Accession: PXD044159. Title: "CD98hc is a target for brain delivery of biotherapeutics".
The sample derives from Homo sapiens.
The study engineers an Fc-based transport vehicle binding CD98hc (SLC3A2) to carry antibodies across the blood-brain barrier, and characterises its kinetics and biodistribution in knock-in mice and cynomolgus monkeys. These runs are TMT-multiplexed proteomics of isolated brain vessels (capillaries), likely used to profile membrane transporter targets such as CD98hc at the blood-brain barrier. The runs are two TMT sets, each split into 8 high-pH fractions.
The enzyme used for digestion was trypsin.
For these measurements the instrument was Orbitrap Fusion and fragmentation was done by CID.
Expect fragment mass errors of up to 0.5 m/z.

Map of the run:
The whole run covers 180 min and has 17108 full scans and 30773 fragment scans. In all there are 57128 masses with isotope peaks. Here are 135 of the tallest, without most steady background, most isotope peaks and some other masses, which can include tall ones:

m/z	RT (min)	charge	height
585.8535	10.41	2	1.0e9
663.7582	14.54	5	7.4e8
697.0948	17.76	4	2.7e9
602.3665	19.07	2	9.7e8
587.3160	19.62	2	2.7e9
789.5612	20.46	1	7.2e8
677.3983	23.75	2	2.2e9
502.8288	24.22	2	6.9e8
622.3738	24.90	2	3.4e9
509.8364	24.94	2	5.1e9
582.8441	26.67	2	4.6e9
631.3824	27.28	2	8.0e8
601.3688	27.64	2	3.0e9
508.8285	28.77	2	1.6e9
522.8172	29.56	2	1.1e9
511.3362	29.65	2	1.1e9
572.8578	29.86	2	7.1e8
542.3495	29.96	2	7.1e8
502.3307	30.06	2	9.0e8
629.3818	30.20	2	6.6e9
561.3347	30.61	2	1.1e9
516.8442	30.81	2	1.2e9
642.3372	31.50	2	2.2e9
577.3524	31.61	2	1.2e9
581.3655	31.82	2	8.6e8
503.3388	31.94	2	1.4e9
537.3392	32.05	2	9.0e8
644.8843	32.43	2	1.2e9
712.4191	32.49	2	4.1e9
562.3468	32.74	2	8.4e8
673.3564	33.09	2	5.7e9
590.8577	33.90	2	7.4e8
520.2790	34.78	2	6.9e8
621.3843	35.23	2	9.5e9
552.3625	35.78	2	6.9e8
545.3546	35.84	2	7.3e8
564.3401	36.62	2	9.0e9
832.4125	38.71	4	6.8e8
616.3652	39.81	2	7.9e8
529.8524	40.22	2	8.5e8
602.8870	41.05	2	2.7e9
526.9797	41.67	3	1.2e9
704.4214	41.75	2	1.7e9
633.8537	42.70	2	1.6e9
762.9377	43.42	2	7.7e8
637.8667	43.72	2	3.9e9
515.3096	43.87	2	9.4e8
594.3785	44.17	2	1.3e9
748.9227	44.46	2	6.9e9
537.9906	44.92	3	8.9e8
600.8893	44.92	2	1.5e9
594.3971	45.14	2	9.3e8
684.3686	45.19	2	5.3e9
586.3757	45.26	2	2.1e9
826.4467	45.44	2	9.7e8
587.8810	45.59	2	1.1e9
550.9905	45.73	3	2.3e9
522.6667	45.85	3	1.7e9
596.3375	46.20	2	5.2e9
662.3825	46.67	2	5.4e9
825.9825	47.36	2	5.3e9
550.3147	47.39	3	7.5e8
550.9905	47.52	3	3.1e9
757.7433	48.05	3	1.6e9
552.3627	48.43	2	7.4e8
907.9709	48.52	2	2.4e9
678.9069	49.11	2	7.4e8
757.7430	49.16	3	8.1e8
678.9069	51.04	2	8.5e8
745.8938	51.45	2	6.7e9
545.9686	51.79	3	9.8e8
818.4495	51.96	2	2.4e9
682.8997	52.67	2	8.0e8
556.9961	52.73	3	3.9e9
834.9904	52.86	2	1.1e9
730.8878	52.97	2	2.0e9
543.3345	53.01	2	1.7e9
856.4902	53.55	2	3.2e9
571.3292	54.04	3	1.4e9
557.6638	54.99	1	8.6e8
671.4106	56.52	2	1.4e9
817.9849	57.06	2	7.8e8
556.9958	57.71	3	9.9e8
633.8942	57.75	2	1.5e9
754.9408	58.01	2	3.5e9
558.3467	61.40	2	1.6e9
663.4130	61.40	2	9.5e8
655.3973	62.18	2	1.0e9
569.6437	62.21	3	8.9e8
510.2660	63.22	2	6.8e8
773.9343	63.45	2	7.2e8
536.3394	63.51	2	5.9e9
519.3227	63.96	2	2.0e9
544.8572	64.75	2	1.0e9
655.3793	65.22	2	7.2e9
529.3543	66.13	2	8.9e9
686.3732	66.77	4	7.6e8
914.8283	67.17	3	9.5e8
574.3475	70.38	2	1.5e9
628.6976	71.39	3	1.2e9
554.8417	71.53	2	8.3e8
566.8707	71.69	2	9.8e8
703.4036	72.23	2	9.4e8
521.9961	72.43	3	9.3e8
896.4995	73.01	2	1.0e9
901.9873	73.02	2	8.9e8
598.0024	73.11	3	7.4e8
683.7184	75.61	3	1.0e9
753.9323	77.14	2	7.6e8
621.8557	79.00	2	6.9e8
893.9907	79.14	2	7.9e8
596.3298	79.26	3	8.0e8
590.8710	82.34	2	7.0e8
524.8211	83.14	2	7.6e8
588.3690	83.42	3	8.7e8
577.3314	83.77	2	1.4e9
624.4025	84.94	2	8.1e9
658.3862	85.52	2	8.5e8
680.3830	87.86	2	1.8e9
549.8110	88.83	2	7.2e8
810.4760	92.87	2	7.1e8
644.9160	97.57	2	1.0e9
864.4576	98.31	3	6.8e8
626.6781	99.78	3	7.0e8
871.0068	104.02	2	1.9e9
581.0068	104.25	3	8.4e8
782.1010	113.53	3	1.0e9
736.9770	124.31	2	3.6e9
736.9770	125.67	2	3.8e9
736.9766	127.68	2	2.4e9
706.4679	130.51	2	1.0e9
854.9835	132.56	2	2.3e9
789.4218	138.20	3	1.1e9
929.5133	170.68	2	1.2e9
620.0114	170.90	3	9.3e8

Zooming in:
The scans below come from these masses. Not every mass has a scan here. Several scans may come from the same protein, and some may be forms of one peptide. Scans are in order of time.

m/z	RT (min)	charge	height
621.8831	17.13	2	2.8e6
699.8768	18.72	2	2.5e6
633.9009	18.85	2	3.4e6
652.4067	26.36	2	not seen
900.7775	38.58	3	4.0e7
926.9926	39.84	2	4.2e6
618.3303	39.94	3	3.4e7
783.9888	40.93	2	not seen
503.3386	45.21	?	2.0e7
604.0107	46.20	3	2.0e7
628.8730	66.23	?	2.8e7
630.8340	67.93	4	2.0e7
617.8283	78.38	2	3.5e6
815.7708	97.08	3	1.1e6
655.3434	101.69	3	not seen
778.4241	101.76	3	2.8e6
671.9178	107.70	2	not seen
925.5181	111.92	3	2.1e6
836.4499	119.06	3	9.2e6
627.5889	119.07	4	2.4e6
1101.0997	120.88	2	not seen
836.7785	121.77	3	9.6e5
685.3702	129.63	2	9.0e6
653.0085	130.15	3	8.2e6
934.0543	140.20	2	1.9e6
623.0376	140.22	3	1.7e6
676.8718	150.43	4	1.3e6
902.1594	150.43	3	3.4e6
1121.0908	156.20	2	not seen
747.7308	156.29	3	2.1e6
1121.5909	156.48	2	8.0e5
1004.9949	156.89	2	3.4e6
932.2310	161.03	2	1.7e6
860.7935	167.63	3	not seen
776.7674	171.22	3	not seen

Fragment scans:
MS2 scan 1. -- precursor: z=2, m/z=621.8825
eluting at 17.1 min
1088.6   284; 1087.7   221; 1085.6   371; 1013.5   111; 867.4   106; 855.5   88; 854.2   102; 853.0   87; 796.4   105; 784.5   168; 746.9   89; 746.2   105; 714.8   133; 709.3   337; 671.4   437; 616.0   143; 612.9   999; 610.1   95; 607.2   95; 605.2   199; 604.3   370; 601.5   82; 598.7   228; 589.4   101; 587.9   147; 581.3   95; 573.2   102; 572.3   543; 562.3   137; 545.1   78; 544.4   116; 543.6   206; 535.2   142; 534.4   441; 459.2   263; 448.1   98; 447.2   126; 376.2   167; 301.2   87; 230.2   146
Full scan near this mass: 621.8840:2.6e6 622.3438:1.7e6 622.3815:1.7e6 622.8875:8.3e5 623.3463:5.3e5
Putative IDs:
* [TMT6plex]-ASALHSAK[TMT6plex] - very high
Protein: Matrix metalloproteinase-24 (MMP24, Q9Y5R2)
Annotation:
- b1, 301.2
- y1, 376.2
- y2, 447.2
- b3, 459.2
- y3, 534.4
- y3 isotope, 535.2
- b4, 572.3
- b4 isotope, 573.2
- p-H2O^2, 612.9
- y4, 671.4
- b5, 709.3
- y5, 784.5
- b6, 796.4
- y6, 855.5
- b7, 867.4

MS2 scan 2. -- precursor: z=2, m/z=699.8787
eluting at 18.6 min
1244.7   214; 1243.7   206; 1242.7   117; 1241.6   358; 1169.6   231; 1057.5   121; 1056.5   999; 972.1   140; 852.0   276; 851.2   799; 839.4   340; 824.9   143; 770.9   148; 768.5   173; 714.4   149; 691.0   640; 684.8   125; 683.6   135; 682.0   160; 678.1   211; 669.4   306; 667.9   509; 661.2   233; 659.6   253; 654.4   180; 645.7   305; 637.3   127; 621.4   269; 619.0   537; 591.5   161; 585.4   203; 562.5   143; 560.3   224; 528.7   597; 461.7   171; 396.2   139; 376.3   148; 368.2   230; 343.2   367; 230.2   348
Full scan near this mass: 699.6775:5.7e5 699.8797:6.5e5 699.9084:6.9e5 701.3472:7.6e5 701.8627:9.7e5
Putative IDs:
* [TMT6plex]-GC[Carbamidomethyl]LHAATLNGR - high
Protein: Chondroitin sulfate proteoglycan 4 (CSPG4, Q6UVK1)
Annotation:
- b3 or y5, 560.3
- p-H2O^2, 691.0
- b5, 768.5
- y8, 839.4

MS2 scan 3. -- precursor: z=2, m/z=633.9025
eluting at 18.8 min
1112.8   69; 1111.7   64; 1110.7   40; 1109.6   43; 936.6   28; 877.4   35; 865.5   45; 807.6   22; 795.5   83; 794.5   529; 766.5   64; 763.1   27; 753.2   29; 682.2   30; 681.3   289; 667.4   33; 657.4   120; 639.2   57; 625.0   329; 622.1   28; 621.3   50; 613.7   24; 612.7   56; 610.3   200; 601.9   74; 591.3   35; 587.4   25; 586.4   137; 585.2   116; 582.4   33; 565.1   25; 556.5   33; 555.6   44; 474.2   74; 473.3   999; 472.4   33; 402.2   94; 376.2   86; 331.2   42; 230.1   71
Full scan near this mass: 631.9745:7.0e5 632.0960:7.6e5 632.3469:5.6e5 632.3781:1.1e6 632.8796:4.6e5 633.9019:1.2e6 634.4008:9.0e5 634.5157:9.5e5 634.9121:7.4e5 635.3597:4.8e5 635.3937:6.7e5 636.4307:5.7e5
Putative IDs:
* [TMT6plex]-TAAHAIPK[TMT6plex] - very high
Protein: AP-3 complex subunit beta-2 (AP3B2, Q13367)
Annotation:
- b1, 331.2
- y1, 376.2
- b2, 402.2
- y2 or b3, 473.3
- a4, 582.4
- y3, 586.4
- y3 isotope, 587.4
- b4, 610.3
- p-H2O^2, 625.0
- y4, 657.4
- b5, 681.3
- b5 isotope, 682.2
- a6, 766.5
- y5, 794.5
- y5 isotope, 795.5
- y6, 865.5
- y7, 936.6

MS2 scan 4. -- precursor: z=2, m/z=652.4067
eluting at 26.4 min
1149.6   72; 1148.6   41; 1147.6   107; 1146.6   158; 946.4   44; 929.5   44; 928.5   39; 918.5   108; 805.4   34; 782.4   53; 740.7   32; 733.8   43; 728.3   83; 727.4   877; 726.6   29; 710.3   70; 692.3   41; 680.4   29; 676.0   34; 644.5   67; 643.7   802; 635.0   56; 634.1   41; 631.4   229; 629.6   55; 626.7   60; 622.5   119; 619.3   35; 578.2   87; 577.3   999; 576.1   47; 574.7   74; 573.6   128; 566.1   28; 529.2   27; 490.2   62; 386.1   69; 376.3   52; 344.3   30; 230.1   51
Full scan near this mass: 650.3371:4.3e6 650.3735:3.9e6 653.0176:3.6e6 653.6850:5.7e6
Putative IDs:
* [TMT6plex]-RILDSNK[TMT6plex] - very high
Protein: Transportin-1 (TNPO1, Q92973)
Annotation:
- y1, 376.3
- b1, 386.1
- y2, 490.2
- y3, 577.3
- y3 isotope, 578.2
- p-H2O^2, 643.7
- y4, 692.3
- b4-NH3, 710.3
- b4, 727.4
- b4 isotope, 728.3
- y5, 805.4
- y6, 918.5
- b6, 928.5

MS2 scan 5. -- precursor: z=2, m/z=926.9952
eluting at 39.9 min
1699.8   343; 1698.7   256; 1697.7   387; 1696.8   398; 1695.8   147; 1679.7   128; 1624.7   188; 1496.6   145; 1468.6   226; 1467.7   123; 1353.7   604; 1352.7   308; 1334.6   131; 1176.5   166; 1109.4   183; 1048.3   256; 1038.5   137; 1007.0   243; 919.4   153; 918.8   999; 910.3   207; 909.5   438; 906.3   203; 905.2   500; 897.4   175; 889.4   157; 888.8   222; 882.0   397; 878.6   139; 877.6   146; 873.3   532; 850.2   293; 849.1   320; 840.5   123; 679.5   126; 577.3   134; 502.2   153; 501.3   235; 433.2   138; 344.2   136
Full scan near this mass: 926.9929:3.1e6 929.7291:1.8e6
Putative IDs:
* [TMT6plex]-RDLMAC[Carbamidomethyl]AQTGSGK[TMT6plex] - high
Protein: ATP-dependent RNA helicase DDX3X (DDX3X, O00571) (or a close relative)
Annotation:
- y2, 433.2
- b2, 501.3
- y4, 577.3
- y7, 877.6
- y11-H2O, 1334.6
- y11, 1352.7
- y12, 1467.7

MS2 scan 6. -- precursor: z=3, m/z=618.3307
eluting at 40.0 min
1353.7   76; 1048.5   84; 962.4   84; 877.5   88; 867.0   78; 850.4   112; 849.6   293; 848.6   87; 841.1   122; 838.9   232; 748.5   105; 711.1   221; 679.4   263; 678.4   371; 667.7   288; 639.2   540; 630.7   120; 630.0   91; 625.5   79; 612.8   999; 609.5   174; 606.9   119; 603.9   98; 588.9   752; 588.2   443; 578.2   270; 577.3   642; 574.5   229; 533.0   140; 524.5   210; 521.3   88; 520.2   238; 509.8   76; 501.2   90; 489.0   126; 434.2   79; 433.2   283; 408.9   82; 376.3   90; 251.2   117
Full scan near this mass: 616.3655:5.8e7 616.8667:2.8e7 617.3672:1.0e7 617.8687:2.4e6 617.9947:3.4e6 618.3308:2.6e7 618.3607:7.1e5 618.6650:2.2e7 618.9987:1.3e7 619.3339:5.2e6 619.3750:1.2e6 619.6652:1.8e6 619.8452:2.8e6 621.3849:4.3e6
Same neutral mass as scan 5, at another charge and at about the same time. Recurring here: scan 5's b2, y2, y4 and y7.
Putative IDs:
* [TMT6plex]-RDLMAC[Carbamidomethyl]AQTGSGK[TMT6plex] - very high
Protein: ATP-dependent RNA helicase DDX3X (DDX3X, O00571) (or a close relative)
Annotation:
- b2^2, 251.2
- y1, 376.3
- b5^2, 408.9
- y2, 433.2
- y2 isotope, 434.2
- b6^2, 489.0
- b2, 501.2
- y3, 520.2
- y3 isotope, 521.3
- b7^2, 524.5
- y4, 577.3
- y4 isotope, 578.2
- b8^2, 588.2
- b9-H2O^2, 630.0
- b9^2, 639.2
- b10^2 or y11-H2O^2, 667.7
- y5, 678.4
- b11^2, 711.1
- y7, 877.5

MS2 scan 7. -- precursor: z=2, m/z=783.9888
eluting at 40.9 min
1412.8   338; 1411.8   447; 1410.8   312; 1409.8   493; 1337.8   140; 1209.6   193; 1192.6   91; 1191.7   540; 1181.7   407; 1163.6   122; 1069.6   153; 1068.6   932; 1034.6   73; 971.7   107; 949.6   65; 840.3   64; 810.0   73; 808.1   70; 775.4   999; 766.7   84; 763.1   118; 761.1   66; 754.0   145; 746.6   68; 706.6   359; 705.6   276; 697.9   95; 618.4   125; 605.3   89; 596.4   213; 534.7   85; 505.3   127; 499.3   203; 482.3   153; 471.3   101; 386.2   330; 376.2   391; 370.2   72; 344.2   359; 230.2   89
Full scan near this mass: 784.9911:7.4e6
Putative IDs:
* [TMT6plex]-RLPPQQIEK[TMT6plex] - very high
Protein: F-actin-capping protein subunit beta (CAPZB, P47756)
Annotation:
- y1, 376.2
- b1, 386.2
- a2, 471.3
- b2-NH3, 482.3
- b2, 499.3
- y2, 505.3
- y7^2, 534.7
- b3, 596.4
- y3, 618.4
- y4, 746.6
- p-H2O^2, 775.4
- b6, 949.6
- y6, 971.7
- a7, 1034.6
- y7, 1068.6
- y7 isotope, 1069.6
- y8-H2O or a8, 1163.6
- y8, 1181.7
- b8, 1191.7
- b8 isotope, 1192.6

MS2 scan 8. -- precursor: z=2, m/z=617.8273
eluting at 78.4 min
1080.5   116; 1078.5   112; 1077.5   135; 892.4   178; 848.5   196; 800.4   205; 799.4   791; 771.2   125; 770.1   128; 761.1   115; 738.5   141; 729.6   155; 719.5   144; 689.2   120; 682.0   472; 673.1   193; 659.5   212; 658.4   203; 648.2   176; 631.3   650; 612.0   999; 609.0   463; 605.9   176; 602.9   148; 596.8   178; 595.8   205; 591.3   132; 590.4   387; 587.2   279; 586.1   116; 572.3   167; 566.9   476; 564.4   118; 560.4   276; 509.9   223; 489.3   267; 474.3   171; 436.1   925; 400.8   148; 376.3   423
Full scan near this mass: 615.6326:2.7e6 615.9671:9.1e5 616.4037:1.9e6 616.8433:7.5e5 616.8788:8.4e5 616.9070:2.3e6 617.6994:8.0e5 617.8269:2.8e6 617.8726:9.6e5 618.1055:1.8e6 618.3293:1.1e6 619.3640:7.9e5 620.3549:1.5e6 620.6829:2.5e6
Putative IDs:
* [TMT6plex]-LMLPDTC[Carbamidomethyl]R - high
Protein: AP-3 complex subunit beta-2 (AP3B2, Q13367)
Annotation:
- y3, 436.1
- b2, 474.3
- b3, 587.2
- p-H2O^2, 609.0
- y5, 648.2
- b5, 799.4
- b5 isotope, 800.4
- y7, 892.4

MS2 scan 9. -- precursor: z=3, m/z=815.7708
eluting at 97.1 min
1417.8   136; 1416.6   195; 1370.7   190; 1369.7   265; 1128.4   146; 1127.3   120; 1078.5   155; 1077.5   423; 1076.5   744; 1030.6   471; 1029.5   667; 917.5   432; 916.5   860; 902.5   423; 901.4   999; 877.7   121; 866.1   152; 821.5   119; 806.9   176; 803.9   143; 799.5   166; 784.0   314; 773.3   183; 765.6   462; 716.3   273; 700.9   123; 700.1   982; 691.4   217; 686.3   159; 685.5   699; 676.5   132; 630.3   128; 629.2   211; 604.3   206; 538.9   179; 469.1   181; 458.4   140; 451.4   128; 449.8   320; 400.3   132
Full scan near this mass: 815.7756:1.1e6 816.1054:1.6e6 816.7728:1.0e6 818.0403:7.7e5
Putative IDs:
* [TMT6plex]-GSQTLTVC[Carbamidomethyl]PGSVQPLSSQTLR - high
Protein: Chondroitin sulfate proteoglycan 4 (CSPG4, Q6UVK1)
Annotation:
- y8^2, 451.4
- b8^2, 538.9
- y5, 604.3
- y13-H2O^2, 676.5
- y13^2, 685.5
- y6, 691.4
- b12-H2O^2, 700.1
- b5, 716.3
- y14^2, 765.6
- b13^2, 773.3
- b14^2, 821.5
- y8, 901.4
- y8 isotope, 902.5
- b7, 916.5
- b7 isotope, 917.5
- y9, 1029.5
- y9 isotope, 1030.6
- b8, 1076.5
- b8 isotope, 1077.5
- b20-H2O^2, 1127.3
- y13, 1369.7
- y13 isotope, 1370.7
- b12, 1416.6

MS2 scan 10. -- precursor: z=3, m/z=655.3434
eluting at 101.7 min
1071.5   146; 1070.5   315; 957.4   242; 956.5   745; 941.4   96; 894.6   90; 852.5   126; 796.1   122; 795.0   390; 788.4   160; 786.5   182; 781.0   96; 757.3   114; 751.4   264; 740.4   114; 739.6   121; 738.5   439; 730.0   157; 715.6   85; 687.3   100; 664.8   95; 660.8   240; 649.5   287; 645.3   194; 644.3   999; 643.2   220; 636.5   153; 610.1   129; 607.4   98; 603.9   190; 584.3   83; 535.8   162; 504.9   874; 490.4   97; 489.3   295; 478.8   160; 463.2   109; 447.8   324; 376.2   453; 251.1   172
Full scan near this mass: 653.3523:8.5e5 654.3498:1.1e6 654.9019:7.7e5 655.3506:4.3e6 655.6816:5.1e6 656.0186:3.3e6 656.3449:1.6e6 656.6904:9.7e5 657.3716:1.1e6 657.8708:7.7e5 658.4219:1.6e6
Putative IDs:
* AHFQNFPNGVTDFIK[TMT6plex] - very high
Protein: Transportin-1 (TNPO1, Q92973)
Annotation:
- y1, 376.2
- b8^2, 478.8
- y2, 489.3
- y2 isotope, 490.4
- y7^2, 504.9
- b11^2, 607.4
- y3, 636.5
- p-H2O^3, 649.5
- b12^2, 664.8
- b13^2, 738.5
- y4, 751.4
- b14^2, 795.0
- y5, 852.5
- b8, 956.5
- b8 isotope, 957.4

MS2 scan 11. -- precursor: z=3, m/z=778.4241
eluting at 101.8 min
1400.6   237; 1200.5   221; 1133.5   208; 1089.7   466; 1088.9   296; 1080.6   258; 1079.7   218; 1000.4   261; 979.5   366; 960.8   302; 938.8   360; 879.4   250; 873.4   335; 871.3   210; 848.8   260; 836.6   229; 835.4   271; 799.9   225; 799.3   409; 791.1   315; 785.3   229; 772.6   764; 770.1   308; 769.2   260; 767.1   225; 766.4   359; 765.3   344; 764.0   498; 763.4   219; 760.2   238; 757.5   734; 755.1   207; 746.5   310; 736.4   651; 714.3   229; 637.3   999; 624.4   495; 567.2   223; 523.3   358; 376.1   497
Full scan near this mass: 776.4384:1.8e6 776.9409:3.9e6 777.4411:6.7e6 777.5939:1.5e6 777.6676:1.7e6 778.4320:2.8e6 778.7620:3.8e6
Putative IDs:
* [TMT6plex]-VESLVNTNGGPYHVNFK[TMT6plex] - very high
Protein: GTPase IMAP family member 8 (GIMAP8, Q8ND71)
Annotation:
- y1, 376.1
- y2, 523.3
- y7^2, 567.2
- y9^2, 624.4
- y3, 637.3
- y4, 736.4
- b5, 757.5
- p-H2O^3, 772.6
- b13^2, 799.3
- b14^2, 848.8
- y5, 873.4
- y15^2, 938.8
- b16^2, 979.5
- y7, 1133.5
- b10, 1200.5

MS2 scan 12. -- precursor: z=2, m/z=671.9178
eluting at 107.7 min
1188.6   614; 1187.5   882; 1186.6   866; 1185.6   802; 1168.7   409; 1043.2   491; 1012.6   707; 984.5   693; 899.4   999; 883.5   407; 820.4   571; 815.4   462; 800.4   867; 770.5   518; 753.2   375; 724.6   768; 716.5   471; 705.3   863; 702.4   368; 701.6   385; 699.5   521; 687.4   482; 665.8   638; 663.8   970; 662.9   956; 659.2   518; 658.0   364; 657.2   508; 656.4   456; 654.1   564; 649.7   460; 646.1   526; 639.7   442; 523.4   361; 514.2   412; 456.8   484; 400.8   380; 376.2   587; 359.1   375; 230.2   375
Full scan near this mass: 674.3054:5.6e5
Putative IDs:
* [TMT6plex]-ETLNIVLVGR - very high
Protein: GTPase IMAP family member 8 (GIMAP8, Q8ND71)
Annotation:
- b1, 359.1
- y6, 656.4
- p-H2O^2, 662.9
- b4, 687.4
- y7, 770.5
- b5, 800.4
- y8, 883.5
- b6, 899.4
- y9, 984.5
- b7, 1012.6
- b9, 1168.7

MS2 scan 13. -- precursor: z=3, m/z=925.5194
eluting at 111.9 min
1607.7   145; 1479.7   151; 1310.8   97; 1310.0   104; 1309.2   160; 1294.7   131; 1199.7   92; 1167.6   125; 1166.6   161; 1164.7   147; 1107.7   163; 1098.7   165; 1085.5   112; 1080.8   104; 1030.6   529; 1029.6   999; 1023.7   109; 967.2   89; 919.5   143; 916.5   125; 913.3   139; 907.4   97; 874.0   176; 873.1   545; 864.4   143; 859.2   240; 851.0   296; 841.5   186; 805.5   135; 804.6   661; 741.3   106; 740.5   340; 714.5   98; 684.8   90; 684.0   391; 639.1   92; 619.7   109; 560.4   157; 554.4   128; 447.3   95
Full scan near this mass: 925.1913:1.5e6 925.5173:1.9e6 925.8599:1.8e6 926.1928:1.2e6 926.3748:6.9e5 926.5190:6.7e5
Putative IDs:
* [TMT6plex]-DGNVLLHEMQIQHPTASLIAK[TMT6plex] as its M+1 isotope - high
Protein: T-complex protein 1 subunit zeta (CCT6A, P40227)
Annotation:
- y2, 447.3
- b8^2, 554.4
- y3, 560.4
- b9^2, 619.7
- b10^2, 684.0
- b11^2, 740.5
- b12^2, 804.6
- b6, 841.5
- b13-NH3^2 or b13-H2O^2, 864.4
- b13^2, 873.1
- p-H2O^3, 919.5
- y15^2, 967.2
- y16^2, 1023.7
- y8, 1029.6
- y8 isotope, 1030.6
- b18-H2O^2, 1098.7
- b18^2, 1107.7
- y9, 1166.6
- y9 isotope, 1167.6
- b20^2, 1199.7
- y10, 1294.7
- b11, 1479.7
- b12, 1607.7

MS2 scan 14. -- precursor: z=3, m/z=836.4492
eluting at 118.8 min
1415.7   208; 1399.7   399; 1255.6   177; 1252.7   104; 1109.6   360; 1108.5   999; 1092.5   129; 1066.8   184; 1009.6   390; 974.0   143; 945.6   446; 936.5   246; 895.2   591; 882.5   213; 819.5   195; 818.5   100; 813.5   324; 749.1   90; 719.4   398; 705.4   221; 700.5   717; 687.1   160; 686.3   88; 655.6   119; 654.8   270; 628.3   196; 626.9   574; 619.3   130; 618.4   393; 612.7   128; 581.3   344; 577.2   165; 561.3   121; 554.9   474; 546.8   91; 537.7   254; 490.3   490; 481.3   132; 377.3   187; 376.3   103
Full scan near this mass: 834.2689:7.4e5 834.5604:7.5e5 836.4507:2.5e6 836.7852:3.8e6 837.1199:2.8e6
Putative IDs:
* [TMT6plex]-ITHSPLTIC[Carbamidomethyl]FPEYTGANK[TMT6plex] - very high
Protein: Guanine nucleotide-binding protein G(i) subunit alpha-2 (GNAI2, P04899)
Annotation:
- y1, 376.3
- y2, 490.3
- b8^2, 546.8
- y8^2, 554.9
- y3, 561.3
- b3, 581.3
- y4, 618.4
- y4 isotope, 619.3
- b9^2, 626.9
- y9^2, 628.3
- b10^2, 700.5
- y5, 719.4
- b11^2, 749.1
- b12^2, 813.5
- y6, 882.5
- b13^2, 895.2
- b14-H2O^2, 936.5
- b14^2, 945.6
- b15^2, 974.0
- b16^2, 1009.6
- b17^2, 1066.8
- b8, 1092.5
- y8, 1108.5
- y8 isotope, 1109.6
- b9, 1252.7
- y9, 1255.6
- b10, 1399.7
- y10, 1415.7

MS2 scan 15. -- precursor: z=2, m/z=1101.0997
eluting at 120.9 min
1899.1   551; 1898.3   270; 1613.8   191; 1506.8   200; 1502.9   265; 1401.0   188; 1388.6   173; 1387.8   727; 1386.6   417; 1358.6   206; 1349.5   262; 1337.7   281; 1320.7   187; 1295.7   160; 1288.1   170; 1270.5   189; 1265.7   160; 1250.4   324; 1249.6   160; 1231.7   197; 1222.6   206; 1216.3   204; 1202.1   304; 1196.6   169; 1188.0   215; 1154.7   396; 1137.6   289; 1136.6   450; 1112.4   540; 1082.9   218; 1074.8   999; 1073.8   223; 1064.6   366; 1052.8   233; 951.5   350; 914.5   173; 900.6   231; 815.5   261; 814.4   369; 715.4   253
Putative IDs:
* [TMT6plex]-LASTLVHLGEYQAAVDGAR as its M+1 isotope - low
Protein: Clathrin heavy chain 1 (CLTC, Q00610), if the peptide is right
Annotation:
- b5, 715.4
- b6, 814.4
- b7, 951.5
- b8, 1064.6
- y11, 1136.6
- y11 isotope, 1137.6
- a10, 1222.6
- y12, 1249.6
- y13, 1386.6

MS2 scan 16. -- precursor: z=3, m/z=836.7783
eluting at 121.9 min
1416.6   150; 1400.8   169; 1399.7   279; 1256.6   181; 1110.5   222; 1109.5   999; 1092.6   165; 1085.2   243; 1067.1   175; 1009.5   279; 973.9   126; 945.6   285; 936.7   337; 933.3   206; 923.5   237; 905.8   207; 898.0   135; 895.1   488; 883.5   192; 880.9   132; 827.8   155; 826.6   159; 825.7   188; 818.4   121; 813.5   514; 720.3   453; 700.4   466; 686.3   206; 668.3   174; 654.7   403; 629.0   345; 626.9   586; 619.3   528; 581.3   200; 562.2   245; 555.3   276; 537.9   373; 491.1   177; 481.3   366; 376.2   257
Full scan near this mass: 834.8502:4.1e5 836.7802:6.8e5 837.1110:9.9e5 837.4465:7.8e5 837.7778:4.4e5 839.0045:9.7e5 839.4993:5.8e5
Against scan 14, the neutral mass is about 0.99 Da heavier. Recurring here: that scan's b12^2, b13^2, b14^2, b15^2, b16^2, b17^2, y1 and y8^2.
Putative IDs:
* [TMT6plex]-ITHSPLTIC[Carbamidomethyl]FPEYTGAN[Deamidated]K[TMT6plex] - very high
Protein: Guanine nucleotide-binding protein G(i) subunit alpha-2 (GNAI2, P04899)
Annotation:
- y1, 376.2
- y2, 491.1
- y8^2, 555.3
- y3, 562.2
- b3, 581.3
- y4, 619.3
- b9^2, 626.9
- y9^2, 629.0
- b4, 668.3
- b10^2, 700.4
- y5, 720.3
- b12^2, 813.5
- y6, 883.5
- b13^2, 895.1
- b14-H2O^2, 936.7
- b14^2, 945.6
- b15^2, 973.9
- b16^2, 1009.5
- b17^2, 1067.1
- b8, 1092.6
- y8, 1109.5
- y8 isotope, 1110.5
- y9, 1256.6
- b10, 1399.7
- b10 isotope, 1400.8
- y10, 1416.6

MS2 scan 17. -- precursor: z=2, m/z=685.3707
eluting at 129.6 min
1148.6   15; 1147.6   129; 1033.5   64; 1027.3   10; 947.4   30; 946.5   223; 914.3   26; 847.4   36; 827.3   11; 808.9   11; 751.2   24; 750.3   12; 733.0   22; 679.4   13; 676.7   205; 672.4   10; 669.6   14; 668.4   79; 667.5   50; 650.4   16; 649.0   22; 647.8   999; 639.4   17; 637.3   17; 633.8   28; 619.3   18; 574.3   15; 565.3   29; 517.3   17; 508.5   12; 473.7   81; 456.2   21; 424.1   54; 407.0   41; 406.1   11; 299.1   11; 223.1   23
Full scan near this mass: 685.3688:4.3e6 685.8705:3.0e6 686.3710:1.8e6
Putative IDs:
* [TMT6plex]-LLYNNVSNFG - very high
Protein: Clathrin heavy chain 1 (CLTC, Q00610)
Annotation:
- y2, 223.1
- y4-NH3, 407.0
- y4, 424.1
- b2, 456.2
- y7, 751.2
- b5, 847.4
- y8, 914.3
- b6, 946.5
- b6 isotope, 947.4
- b7, 1033.5
- b8, 1147.6
- b8 isotope, 1148.6

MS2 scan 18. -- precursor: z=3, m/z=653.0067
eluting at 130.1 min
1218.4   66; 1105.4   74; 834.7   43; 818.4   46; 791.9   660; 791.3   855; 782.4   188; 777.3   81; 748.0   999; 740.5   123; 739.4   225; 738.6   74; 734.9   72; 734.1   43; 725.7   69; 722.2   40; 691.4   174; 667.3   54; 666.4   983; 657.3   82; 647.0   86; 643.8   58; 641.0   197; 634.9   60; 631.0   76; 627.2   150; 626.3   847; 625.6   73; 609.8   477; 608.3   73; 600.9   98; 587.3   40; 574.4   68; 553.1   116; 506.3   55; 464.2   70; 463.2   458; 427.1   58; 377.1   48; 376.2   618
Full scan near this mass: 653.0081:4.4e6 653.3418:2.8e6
Putative IDs:
* AHMGM[Oxidation]FTELAILYSK[TMT6plex] - low
* AHM[Oxidation]GMFTELAILYSK[TMT6plex] - low
Protein: Clathrin heavy chain 1 (CLTC, Q00610) (or a close relative)
Annotation (first sequence):
- y1, 376.2
- y1 isotope, 377.1
- y2, 463.2
- y2 isotope, 464.2
- b10^2, 553.1
- y8-H2O^2, 574.4
- b11-H2O^2, 600.9
- y3-H2O, 608.3
- b11^2, 609.8
- y3, 626.3
- y3 isotope, 627.2
- p-H2O^3, 647.0
- b12-H2O^2, 657.3
- b12^2, 666.4
- y4, 739.4
- y4 isotope, 740.5
- b13^2, 748.0
- b14-H2O^2, 782.4
- b14^2, 791.3
- b10, 1105.4
- b11, 1218.4

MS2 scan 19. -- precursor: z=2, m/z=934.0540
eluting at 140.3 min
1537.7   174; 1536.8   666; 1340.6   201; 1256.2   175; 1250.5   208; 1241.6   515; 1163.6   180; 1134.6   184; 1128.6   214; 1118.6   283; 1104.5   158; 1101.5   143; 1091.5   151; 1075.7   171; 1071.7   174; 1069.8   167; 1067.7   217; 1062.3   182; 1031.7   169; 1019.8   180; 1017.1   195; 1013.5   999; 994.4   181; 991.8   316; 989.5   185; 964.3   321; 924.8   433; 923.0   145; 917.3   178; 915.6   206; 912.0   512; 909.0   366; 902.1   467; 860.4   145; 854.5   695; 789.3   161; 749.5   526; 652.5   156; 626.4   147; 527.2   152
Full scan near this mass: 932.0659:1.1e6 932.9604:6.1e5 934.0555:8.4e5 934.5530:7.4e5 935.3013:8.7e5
Putative IDs:
* [TMT6plex]-TPVVIDYTPYLK[TMT6plex] - very high
Protein: RUN domain-containing protein 3A (RUNDC3A, Q59EK9)
Annotation:
- b3, 527.2
- b4, 626.4
- y3, 652.5
- y4, 749.5
- b6, 854.5
- p-H2O^2, 924.8
- a7, 989.5
- y6, 1013.5
- b8, 1118.6
- y7, 1128.6
- y8, 1241.6
- y9, 1340.6
- y11, 1536.8
- y11 isotope, 1537.7

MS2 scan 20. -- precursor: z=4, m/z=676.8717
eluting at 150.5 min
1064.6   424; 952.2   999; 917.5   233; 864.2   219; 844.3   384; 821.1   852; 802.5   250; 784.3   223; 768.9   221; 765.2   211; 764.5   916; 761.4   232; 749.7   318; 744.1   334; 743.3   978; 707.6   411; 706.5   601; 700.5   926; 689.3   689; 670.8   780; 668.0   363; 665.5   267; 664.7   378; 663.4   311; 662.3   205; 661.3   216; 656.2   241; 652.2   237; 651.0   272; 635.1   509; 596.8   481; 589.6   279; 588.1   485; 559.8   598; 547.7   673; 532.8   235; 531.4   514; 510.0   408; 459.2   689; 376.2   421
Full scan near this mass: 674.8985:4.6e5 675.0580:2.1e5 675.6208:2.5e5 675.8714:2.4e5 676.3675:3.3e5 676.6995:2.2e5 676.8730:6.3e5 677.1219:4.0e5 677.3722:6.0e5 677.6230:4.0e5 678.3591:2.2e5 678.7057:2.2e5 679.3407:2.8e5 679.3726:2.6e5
Putative IDs:
* [TMT6plex]-AITPPHPASQANIIFDITEGNLR - high
Protein: Fibulin-1 (FBLN1, P23142)
Annotation:
- y4, 459.2
- y9^2, 532.8
- y5, 588.1
- y10^2, 589.6
- b11^2, 651.0
- y6, 689.3
- b13^2 or y21^3, 764.5
- y7-H2O, 784.3
- y7 or y14^2, 802.5
- b14^2, 821.1
- y8, 917.5
- b16^2, 952.2
- y9, 1064.6

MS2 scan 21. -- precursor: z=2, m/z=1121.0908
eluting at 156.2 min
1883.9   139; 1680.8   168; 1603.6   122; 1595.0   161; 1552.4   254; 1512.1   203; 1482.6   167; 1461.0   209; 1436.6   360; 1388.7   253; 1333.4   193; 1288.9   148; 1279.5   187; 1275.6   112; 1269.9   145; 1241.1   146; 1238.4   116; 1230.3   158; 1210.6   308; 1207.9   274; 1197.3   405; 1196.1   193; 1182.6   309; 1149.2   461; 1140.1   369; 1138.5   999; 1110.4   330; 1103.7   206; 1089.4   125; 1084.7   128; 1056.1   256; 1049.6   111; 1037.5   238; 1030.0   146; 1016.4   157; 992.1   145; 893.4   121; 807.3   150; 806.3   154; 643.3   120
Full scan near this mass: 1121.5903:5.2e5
Putative IDs:
* [TMT6plex]-VQEGYPMQIEQFWK[TMT6plex] - high
Protein: Matrix metalloproteinase-24 (MMP24, Q9Y5R2)
Annotation:
- b4, 643.3
- b5, 806.3
- y12^2, 893.4
- b7-H2O, 1016.4
- y7, 1207.9
- b9, 1275.6

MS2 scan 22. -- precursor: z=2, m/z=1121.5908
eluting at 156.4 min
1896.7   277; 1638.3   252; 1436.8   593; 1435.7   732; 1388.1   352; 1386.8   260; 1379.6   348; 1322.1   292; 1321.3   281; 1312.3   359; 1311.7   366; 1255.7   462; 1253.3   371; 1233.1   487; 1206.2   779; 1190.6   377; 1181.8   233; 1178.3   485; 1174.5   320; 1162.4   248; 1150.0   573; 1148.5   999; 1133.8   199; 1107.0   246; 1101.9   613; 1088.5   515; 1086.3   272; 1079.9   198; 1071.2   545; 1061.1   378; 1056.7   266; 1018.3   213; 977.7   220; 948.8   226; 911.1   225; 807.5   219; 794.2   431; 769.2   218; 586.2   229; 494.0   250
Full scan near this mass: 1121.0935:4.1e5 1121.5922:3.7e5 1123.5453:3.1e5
Putative IDs:
* [TMT6plex]-VQEGYPMQIEQFWK[TMT6plex] as its M+1 isotope - very low
* [TMT6plex]-NTNAGAPPGTAYQSPLPLSR as its M+1 isotope - very low
Protein: Matrix metalloproteinase-24 (MMP24, Q9Y5R2), if the peptide is right
Annotation (first sequence):
- b3, 586.2
- y6, 1079.9
- b8, 1162.4
- b10-H2O, 1386.8
- y9, 1435.7
- y9 isotope, 1436.8

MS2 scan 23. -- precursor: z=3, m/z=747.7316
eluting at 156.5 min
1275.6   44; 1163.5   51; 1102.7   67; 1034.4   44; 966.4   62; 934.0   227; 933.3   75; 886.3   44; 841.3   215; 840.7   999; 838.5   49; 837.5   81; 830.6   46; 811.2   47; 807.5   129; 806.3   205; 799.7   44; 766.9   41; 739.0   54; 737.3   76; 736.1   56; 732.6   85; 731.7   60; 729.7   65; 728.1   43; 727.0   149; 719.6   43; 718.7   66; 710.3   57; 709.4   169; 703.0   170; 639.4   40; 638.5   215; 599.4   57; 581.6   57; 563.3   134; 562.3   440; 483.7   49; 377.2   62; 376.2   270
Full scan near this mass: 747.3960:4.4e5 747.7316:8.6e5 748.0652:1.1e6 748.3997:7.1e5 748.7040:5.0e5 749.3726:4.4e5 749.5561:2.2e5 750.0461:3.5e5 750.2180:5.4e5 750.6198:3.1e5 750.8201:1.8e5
Putative IDs:
* [TMT6plex]-VQEGYPMQIEQFWK[TMT6plex] - very high
Protein: Matrix metalloproteinase-24 (MMP24, Q9Y5R2)
Annotation:
- y1, 376.2
- y1 isotope, 377.2
- y5^2, 483.7
- y2, 562.3
- y2 isotope, 563.3
- b9^2, 638.5
- b10^2, 703.0
- y3, 709.4
- y3 isotope, 710.3
- b11^2, 766.9
- b5, 806.3
- b5 isotope, 807.5
- y4, 837.5
- y4 isotope, 838.5
- b12^2, 840.7
- b13^2, 933.3
- y5, 966.4
- b7, 1034.4
- b9, 1275.6

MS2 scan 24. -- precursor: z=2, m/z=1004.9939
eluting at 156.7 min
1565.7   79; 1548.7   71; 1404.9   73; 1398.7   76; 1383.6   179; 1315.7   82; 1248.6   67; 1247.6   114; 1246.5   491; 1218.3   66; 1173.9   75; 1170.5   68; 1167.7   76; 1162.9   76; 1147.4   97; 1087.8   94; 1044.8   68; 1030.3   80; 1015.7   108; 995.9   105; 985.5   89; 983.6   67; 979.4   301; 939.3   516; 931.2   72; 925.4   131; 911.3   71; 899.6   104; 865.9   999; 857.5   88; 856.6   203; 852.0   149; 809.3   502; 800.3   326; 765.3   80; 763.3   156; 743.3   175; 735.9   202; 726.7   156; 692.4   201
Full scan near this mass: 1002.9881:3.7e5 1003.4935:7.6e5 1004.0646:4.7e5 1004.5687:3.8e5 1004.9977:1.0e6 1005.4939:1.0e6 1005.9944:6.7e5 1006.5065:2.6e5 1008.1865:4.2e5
Putative IDs:
* [TMT6plex]-VDQC[Carbamidomethyl]SC[Carbamidomethyl]PAVHSFIFI - very high
Protein: Somatomedin-B and thrombospondin type-1 domain-containing protein (SBSPON, Q8IVN8)
Annotation:
- b10^2, 692.4
- b11^2, 735.9
- y6, 763.3
- b12-H2O^2, 800.3
- b12^2, 809.3
- b13^2, 865.9
- b14^2, 939.3
- b6, 979.4
- p-H2O^2, 995.9
- b8, 1147.4
- b9, 1246.5
- b9 isotope, 1247.6
- b10, 1383.6
- y13-NH3, 1548.7
- y13, 1565.7

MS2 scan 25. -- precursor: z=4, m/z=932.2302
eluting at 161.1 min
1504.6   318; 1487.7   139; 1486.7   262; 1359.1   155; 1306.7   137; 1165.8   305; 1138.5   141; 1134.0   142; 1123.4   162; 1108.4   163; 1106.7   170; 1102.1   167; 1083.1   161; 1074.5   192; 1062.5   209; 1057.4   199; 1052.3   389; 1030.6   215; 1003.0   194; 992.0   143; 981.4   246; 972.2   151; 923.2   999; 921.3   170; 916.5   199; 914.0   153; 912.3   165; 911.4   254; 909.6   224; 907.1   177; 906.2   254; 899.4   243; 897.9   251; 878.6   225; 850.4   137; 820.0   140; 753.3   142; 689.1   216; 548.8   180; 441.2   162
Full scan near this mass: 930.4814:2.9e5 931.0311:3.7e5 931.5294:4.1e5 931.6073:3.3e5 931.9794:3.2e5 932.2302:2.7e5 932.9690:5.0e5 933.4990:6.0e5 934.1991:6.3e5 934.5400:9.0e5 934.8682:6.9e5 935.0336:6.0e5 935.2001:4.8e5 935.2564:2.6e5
Putative IDs:
* [TMT6plex]-GPPAASPAMSPTTPVVTGATSLPTPAPYAMPEFQR as its M+1 isotope - low
Protein: AMP deaminase 3 (AMPD3, Q01432), if the peptide is right
Annotation:
- y13^2, 753.3
- y7 or b8, 878.6
- y9, 1138.5
- y22^2, 1165.8
- y11, 1306.7
- y26^2, 1359.1
- y13-H2O, 1486.7
- y13-H2O isotope, 1487.7
- y13, 1504.6

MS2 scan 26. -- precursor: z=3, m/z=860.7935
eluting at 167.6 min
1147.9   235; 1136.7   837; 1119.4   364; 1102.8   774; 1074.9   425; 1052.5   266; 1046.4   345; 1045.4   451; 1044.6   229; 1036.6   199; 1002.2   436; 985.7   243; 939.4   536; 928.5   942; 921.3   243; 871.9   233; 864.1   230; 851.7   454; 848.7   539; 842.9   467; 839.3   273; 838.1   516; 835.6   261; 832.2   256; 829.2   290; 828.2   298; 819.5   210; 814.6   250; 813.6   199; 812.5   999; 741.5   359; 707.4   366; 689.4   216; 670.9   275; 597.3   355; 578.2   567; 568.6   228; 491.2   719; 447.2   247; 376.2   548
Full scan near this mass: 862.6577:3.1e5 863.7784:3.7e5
Putative IDs:
* [TMT6plex]-NLGINPANIGFSTLTMESDK[TMT6plex] - very high
Protein: Clathrin heavy chain 1 (CLTC, Q00610) (or a close relative)
Annotation:
- y1, 376.2
- y2, 491.2
- y3, 578.2
- b10^2, 597.3
- b11^2, 670.9
- y4-H2O, 689.4
- y4, 707.4
- b5, 741.5
- b14-H2O^2, 812.5
- y5, 838.1
- y14^2 or b15^2, 871.9
- y6-H2O, 921.3
- b16-H2O^2, 928.5
- y6, 939.4
- b17^2, 1002.2
- b18-H2O^2, 1036.6
- b18^2, 1045.4
- y7, 1052.5
- b19^2, 1102.8
- y19^2, 1119.4
- b9, 1136.7

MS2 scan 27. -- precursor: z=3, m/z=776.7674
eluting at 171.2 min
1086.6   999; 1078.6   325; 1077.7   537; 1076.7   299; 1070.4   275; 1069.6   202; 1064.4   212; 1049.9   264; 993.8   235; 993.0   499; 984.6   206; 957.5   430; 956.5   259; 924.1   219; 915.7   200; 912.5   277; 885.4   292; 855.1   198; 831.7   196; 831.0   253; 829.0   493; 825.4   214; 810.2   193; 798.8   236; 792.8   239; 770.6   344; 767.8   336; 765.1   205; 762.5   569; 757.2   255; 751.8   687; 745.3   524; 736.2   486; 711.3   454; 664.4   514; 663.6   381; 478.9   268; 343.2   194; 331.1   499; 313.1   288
Putative IDs:
* [TMT6plex]-LAQQSQALQELISELDRR as its M+1 isotope - low
Protein: E3 ubiquitin-protein ligase TRIM21 (TRIM21, P19474), if the peptide is right
Annotation:
- y2-H2O, 313.1
- y2, 331.1
- b1, 343.2
- b7^2, 478.9
- b10^2, 663.6
- b11-H2O^2, 711.3
- b5 or y6-H2O, 757.2
- b12-H2O^2, 767.8
- p-H2O^3, 770.6
- b6, 885.4
- b7, 956.5
- y16^2, 957.5
- y17^2, 993.0
- b8, 1069.6

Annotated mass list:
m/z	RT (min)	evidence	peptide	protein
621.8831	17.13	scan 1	[TMT6plex]-ASALHSAK[TMT6plex]	MMP24
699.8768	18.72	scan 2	[TMT6plex]-GC[Carbamidomethyl]LHAATLNGR	CSPG4
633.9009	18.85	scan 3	[TMT6plex]-TAAHAIPK[TMT6plex]	AP3B2
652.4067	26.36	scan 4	[TMT6plex]-RILDSNK[TMT6plex]	TNPO1
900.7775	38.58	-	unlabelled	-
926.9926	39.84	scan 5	[TMT6plex]-RDLMAC[Carbamidomethyl]AQTGSGK[TMT6plex]	DDX3X (or a close relative)
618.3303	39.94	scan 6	[TMT6plex]-RDLMAC[Carbamidomethyl]AQTGSGK[TMT6plex]	DDX3X (or a close relative)
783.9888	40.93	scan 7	[TMT6plex]-RLPPQQIEK[TMT6plex]	CAPZB
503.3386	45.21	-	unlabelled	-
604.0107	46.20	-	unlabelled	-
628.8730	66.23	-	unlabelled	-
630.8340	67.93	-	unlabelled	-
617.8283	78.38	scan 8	[TMT6plex]-LMLPDTC[Carbamidomethyl]R	AP3B2
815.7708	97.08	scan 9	[TMT6plex]-GSQTLTVC[Carbamidomethyl]PGSVQPLSSQTLR	CSPG4
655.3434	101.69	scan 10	AHFQNFPNGVTDFIK[TMT6plex]	TNPO1
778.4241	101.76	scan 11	[TMT6plex]-VESLVNTNGGPYHVNFK[TMT6plex]	GIMAP8
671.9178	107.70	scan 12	[TMT6plex]-ETLNIVLVGR	GIMAP8
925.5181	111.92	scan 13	[TMT6plex]-DGNVLLHEMQIQHPTASLIAK[TMT6plex] as its M+1 isotope	CCT6A
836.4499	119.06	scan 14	[TMT6plex]-ITHSPLTIC[Carbamidomethyl]FPEYTGANK[TMT6plex]	GNAI2
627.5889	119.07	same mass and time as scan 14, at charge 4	[TMT6plex]-ITHSPLTIC[Carbamidomethyl]FPEYTGANK[TMT6plex]	GNAI2
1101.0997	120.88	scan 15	[TMT6plex]-LASTLVHLGEYQAAVDGAR as its M+1 isotope (uncertain)	CLTC, if the peptide is right
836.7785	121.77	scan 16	[TMT6plex]-ITHSPLTIC[Carbamidomethyl]FPEYTGAN[Deamidated]K[TMT6plex]	GNAI2
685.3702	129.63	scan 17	[TMT6plex]-LLYNNVSNFG	CLTC
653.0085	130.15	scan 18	AHMGM[Oxidation]FTELAILYSK[TMT6plex] (site uncertain)	CLTC (or a close relative)
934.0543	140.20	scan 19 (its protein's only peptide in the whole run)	[TMT6plex]-TPVVIDYTPYLK[TMT6plex]	RUNDC3A (rests on one peptide)
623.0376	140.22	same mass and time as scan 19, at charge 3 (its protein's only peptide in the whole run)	[TMT6plex]-TPVVIDYTPYLK[TMT6plex]	RUNDC3A (rests on one peptide)
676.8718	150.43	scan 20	[TMT6plex]-AITPPHPASQANIIFDITEGNLR	FBLN1
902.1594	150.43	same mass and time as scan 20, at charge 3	[TMT6plex]-AITPPHPASQANIIFDITEGNLR	FBLN1
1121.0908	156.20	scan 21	[TMT6plex]-VQEGYPMQIEQFWK[TMT6plex]	MMP24
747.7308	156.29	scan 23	[TMT6plex]-VQEGYPMQIEQFWK[TMT6plex]	MMP24
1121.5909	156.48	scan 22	[TMT6plex]-VQEGYPMQIEQFWK[TMT6plex] as its M+1 isotope (only a guess)	MMP24, if the peptide is right
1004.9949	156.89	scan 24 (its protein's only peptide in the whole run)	[TMT6plex]-VDQC[Carbamidomethyl]SC[Carbamidomethyl]PAVHSFIFI	SBSPON (rests on one peptide)
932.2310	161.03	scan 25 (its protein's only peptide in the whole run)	[TMT6plex]-GPPAASPAMSPTTPVVTGATSLPTPAPYAMPEFQR as its M+1 isotope (uncertain)	AMPD3, if the peptide is right (rests on one peptide)
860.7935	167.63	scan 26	[TMT6plex]-NLGINPANIGFSTLTMESDK[TMT6plex]	CLTC (or a close relative)
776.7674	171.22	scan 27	[TMT6plex]-LAQQSQALQELISELDRR as its M+1 isotope (uncertain)	TRIM21, if the peptide is right

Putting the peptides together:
- Scans 1, 21 and 23: 2 peptides of Matrix metalloproteinase-24 (MMP24, Q9Y5R2). These scans cover residues 98-105 and 410-423 of its 645 residues. Scan 22 may belong here too.
- Scans 2 and 9: 2 peptides of Chondroitin sulfate proteoglycan 4 (CSPG4, Q6UVK1). These scans cover residues 168-178 and 1586-1606 of its 2322 residues.
- Scans 3 and 8: 2 peptides of AP-3 complex subunit beta-2 (AP3B2, Q13367). These scans cover residues 164-171 and 999-1006 of its 1082 residues.
- Scans 4 and 10: 2 peptides of Transportin-1 (TNPO1, Q92973). These scans cover residues 86-100 and 496-502 of its 898 residues.
- Scans 11 and 12: 2 peptides of GTPase IMAP family member 8 (GIMAP8, Q8ND71). These scans cover residues 189-205 and 437-446 of its 665 residues.
- Scans 17, 18 and 26: 3 peptides of Clathrin heavy chain 1 (CLTC, Q00610). These scans cover residues 17-36, 1216-1225 and 1312-1326 of its 1675 residues. 2 of the peptides could also come from a close relative. Scan 15 may belong here too.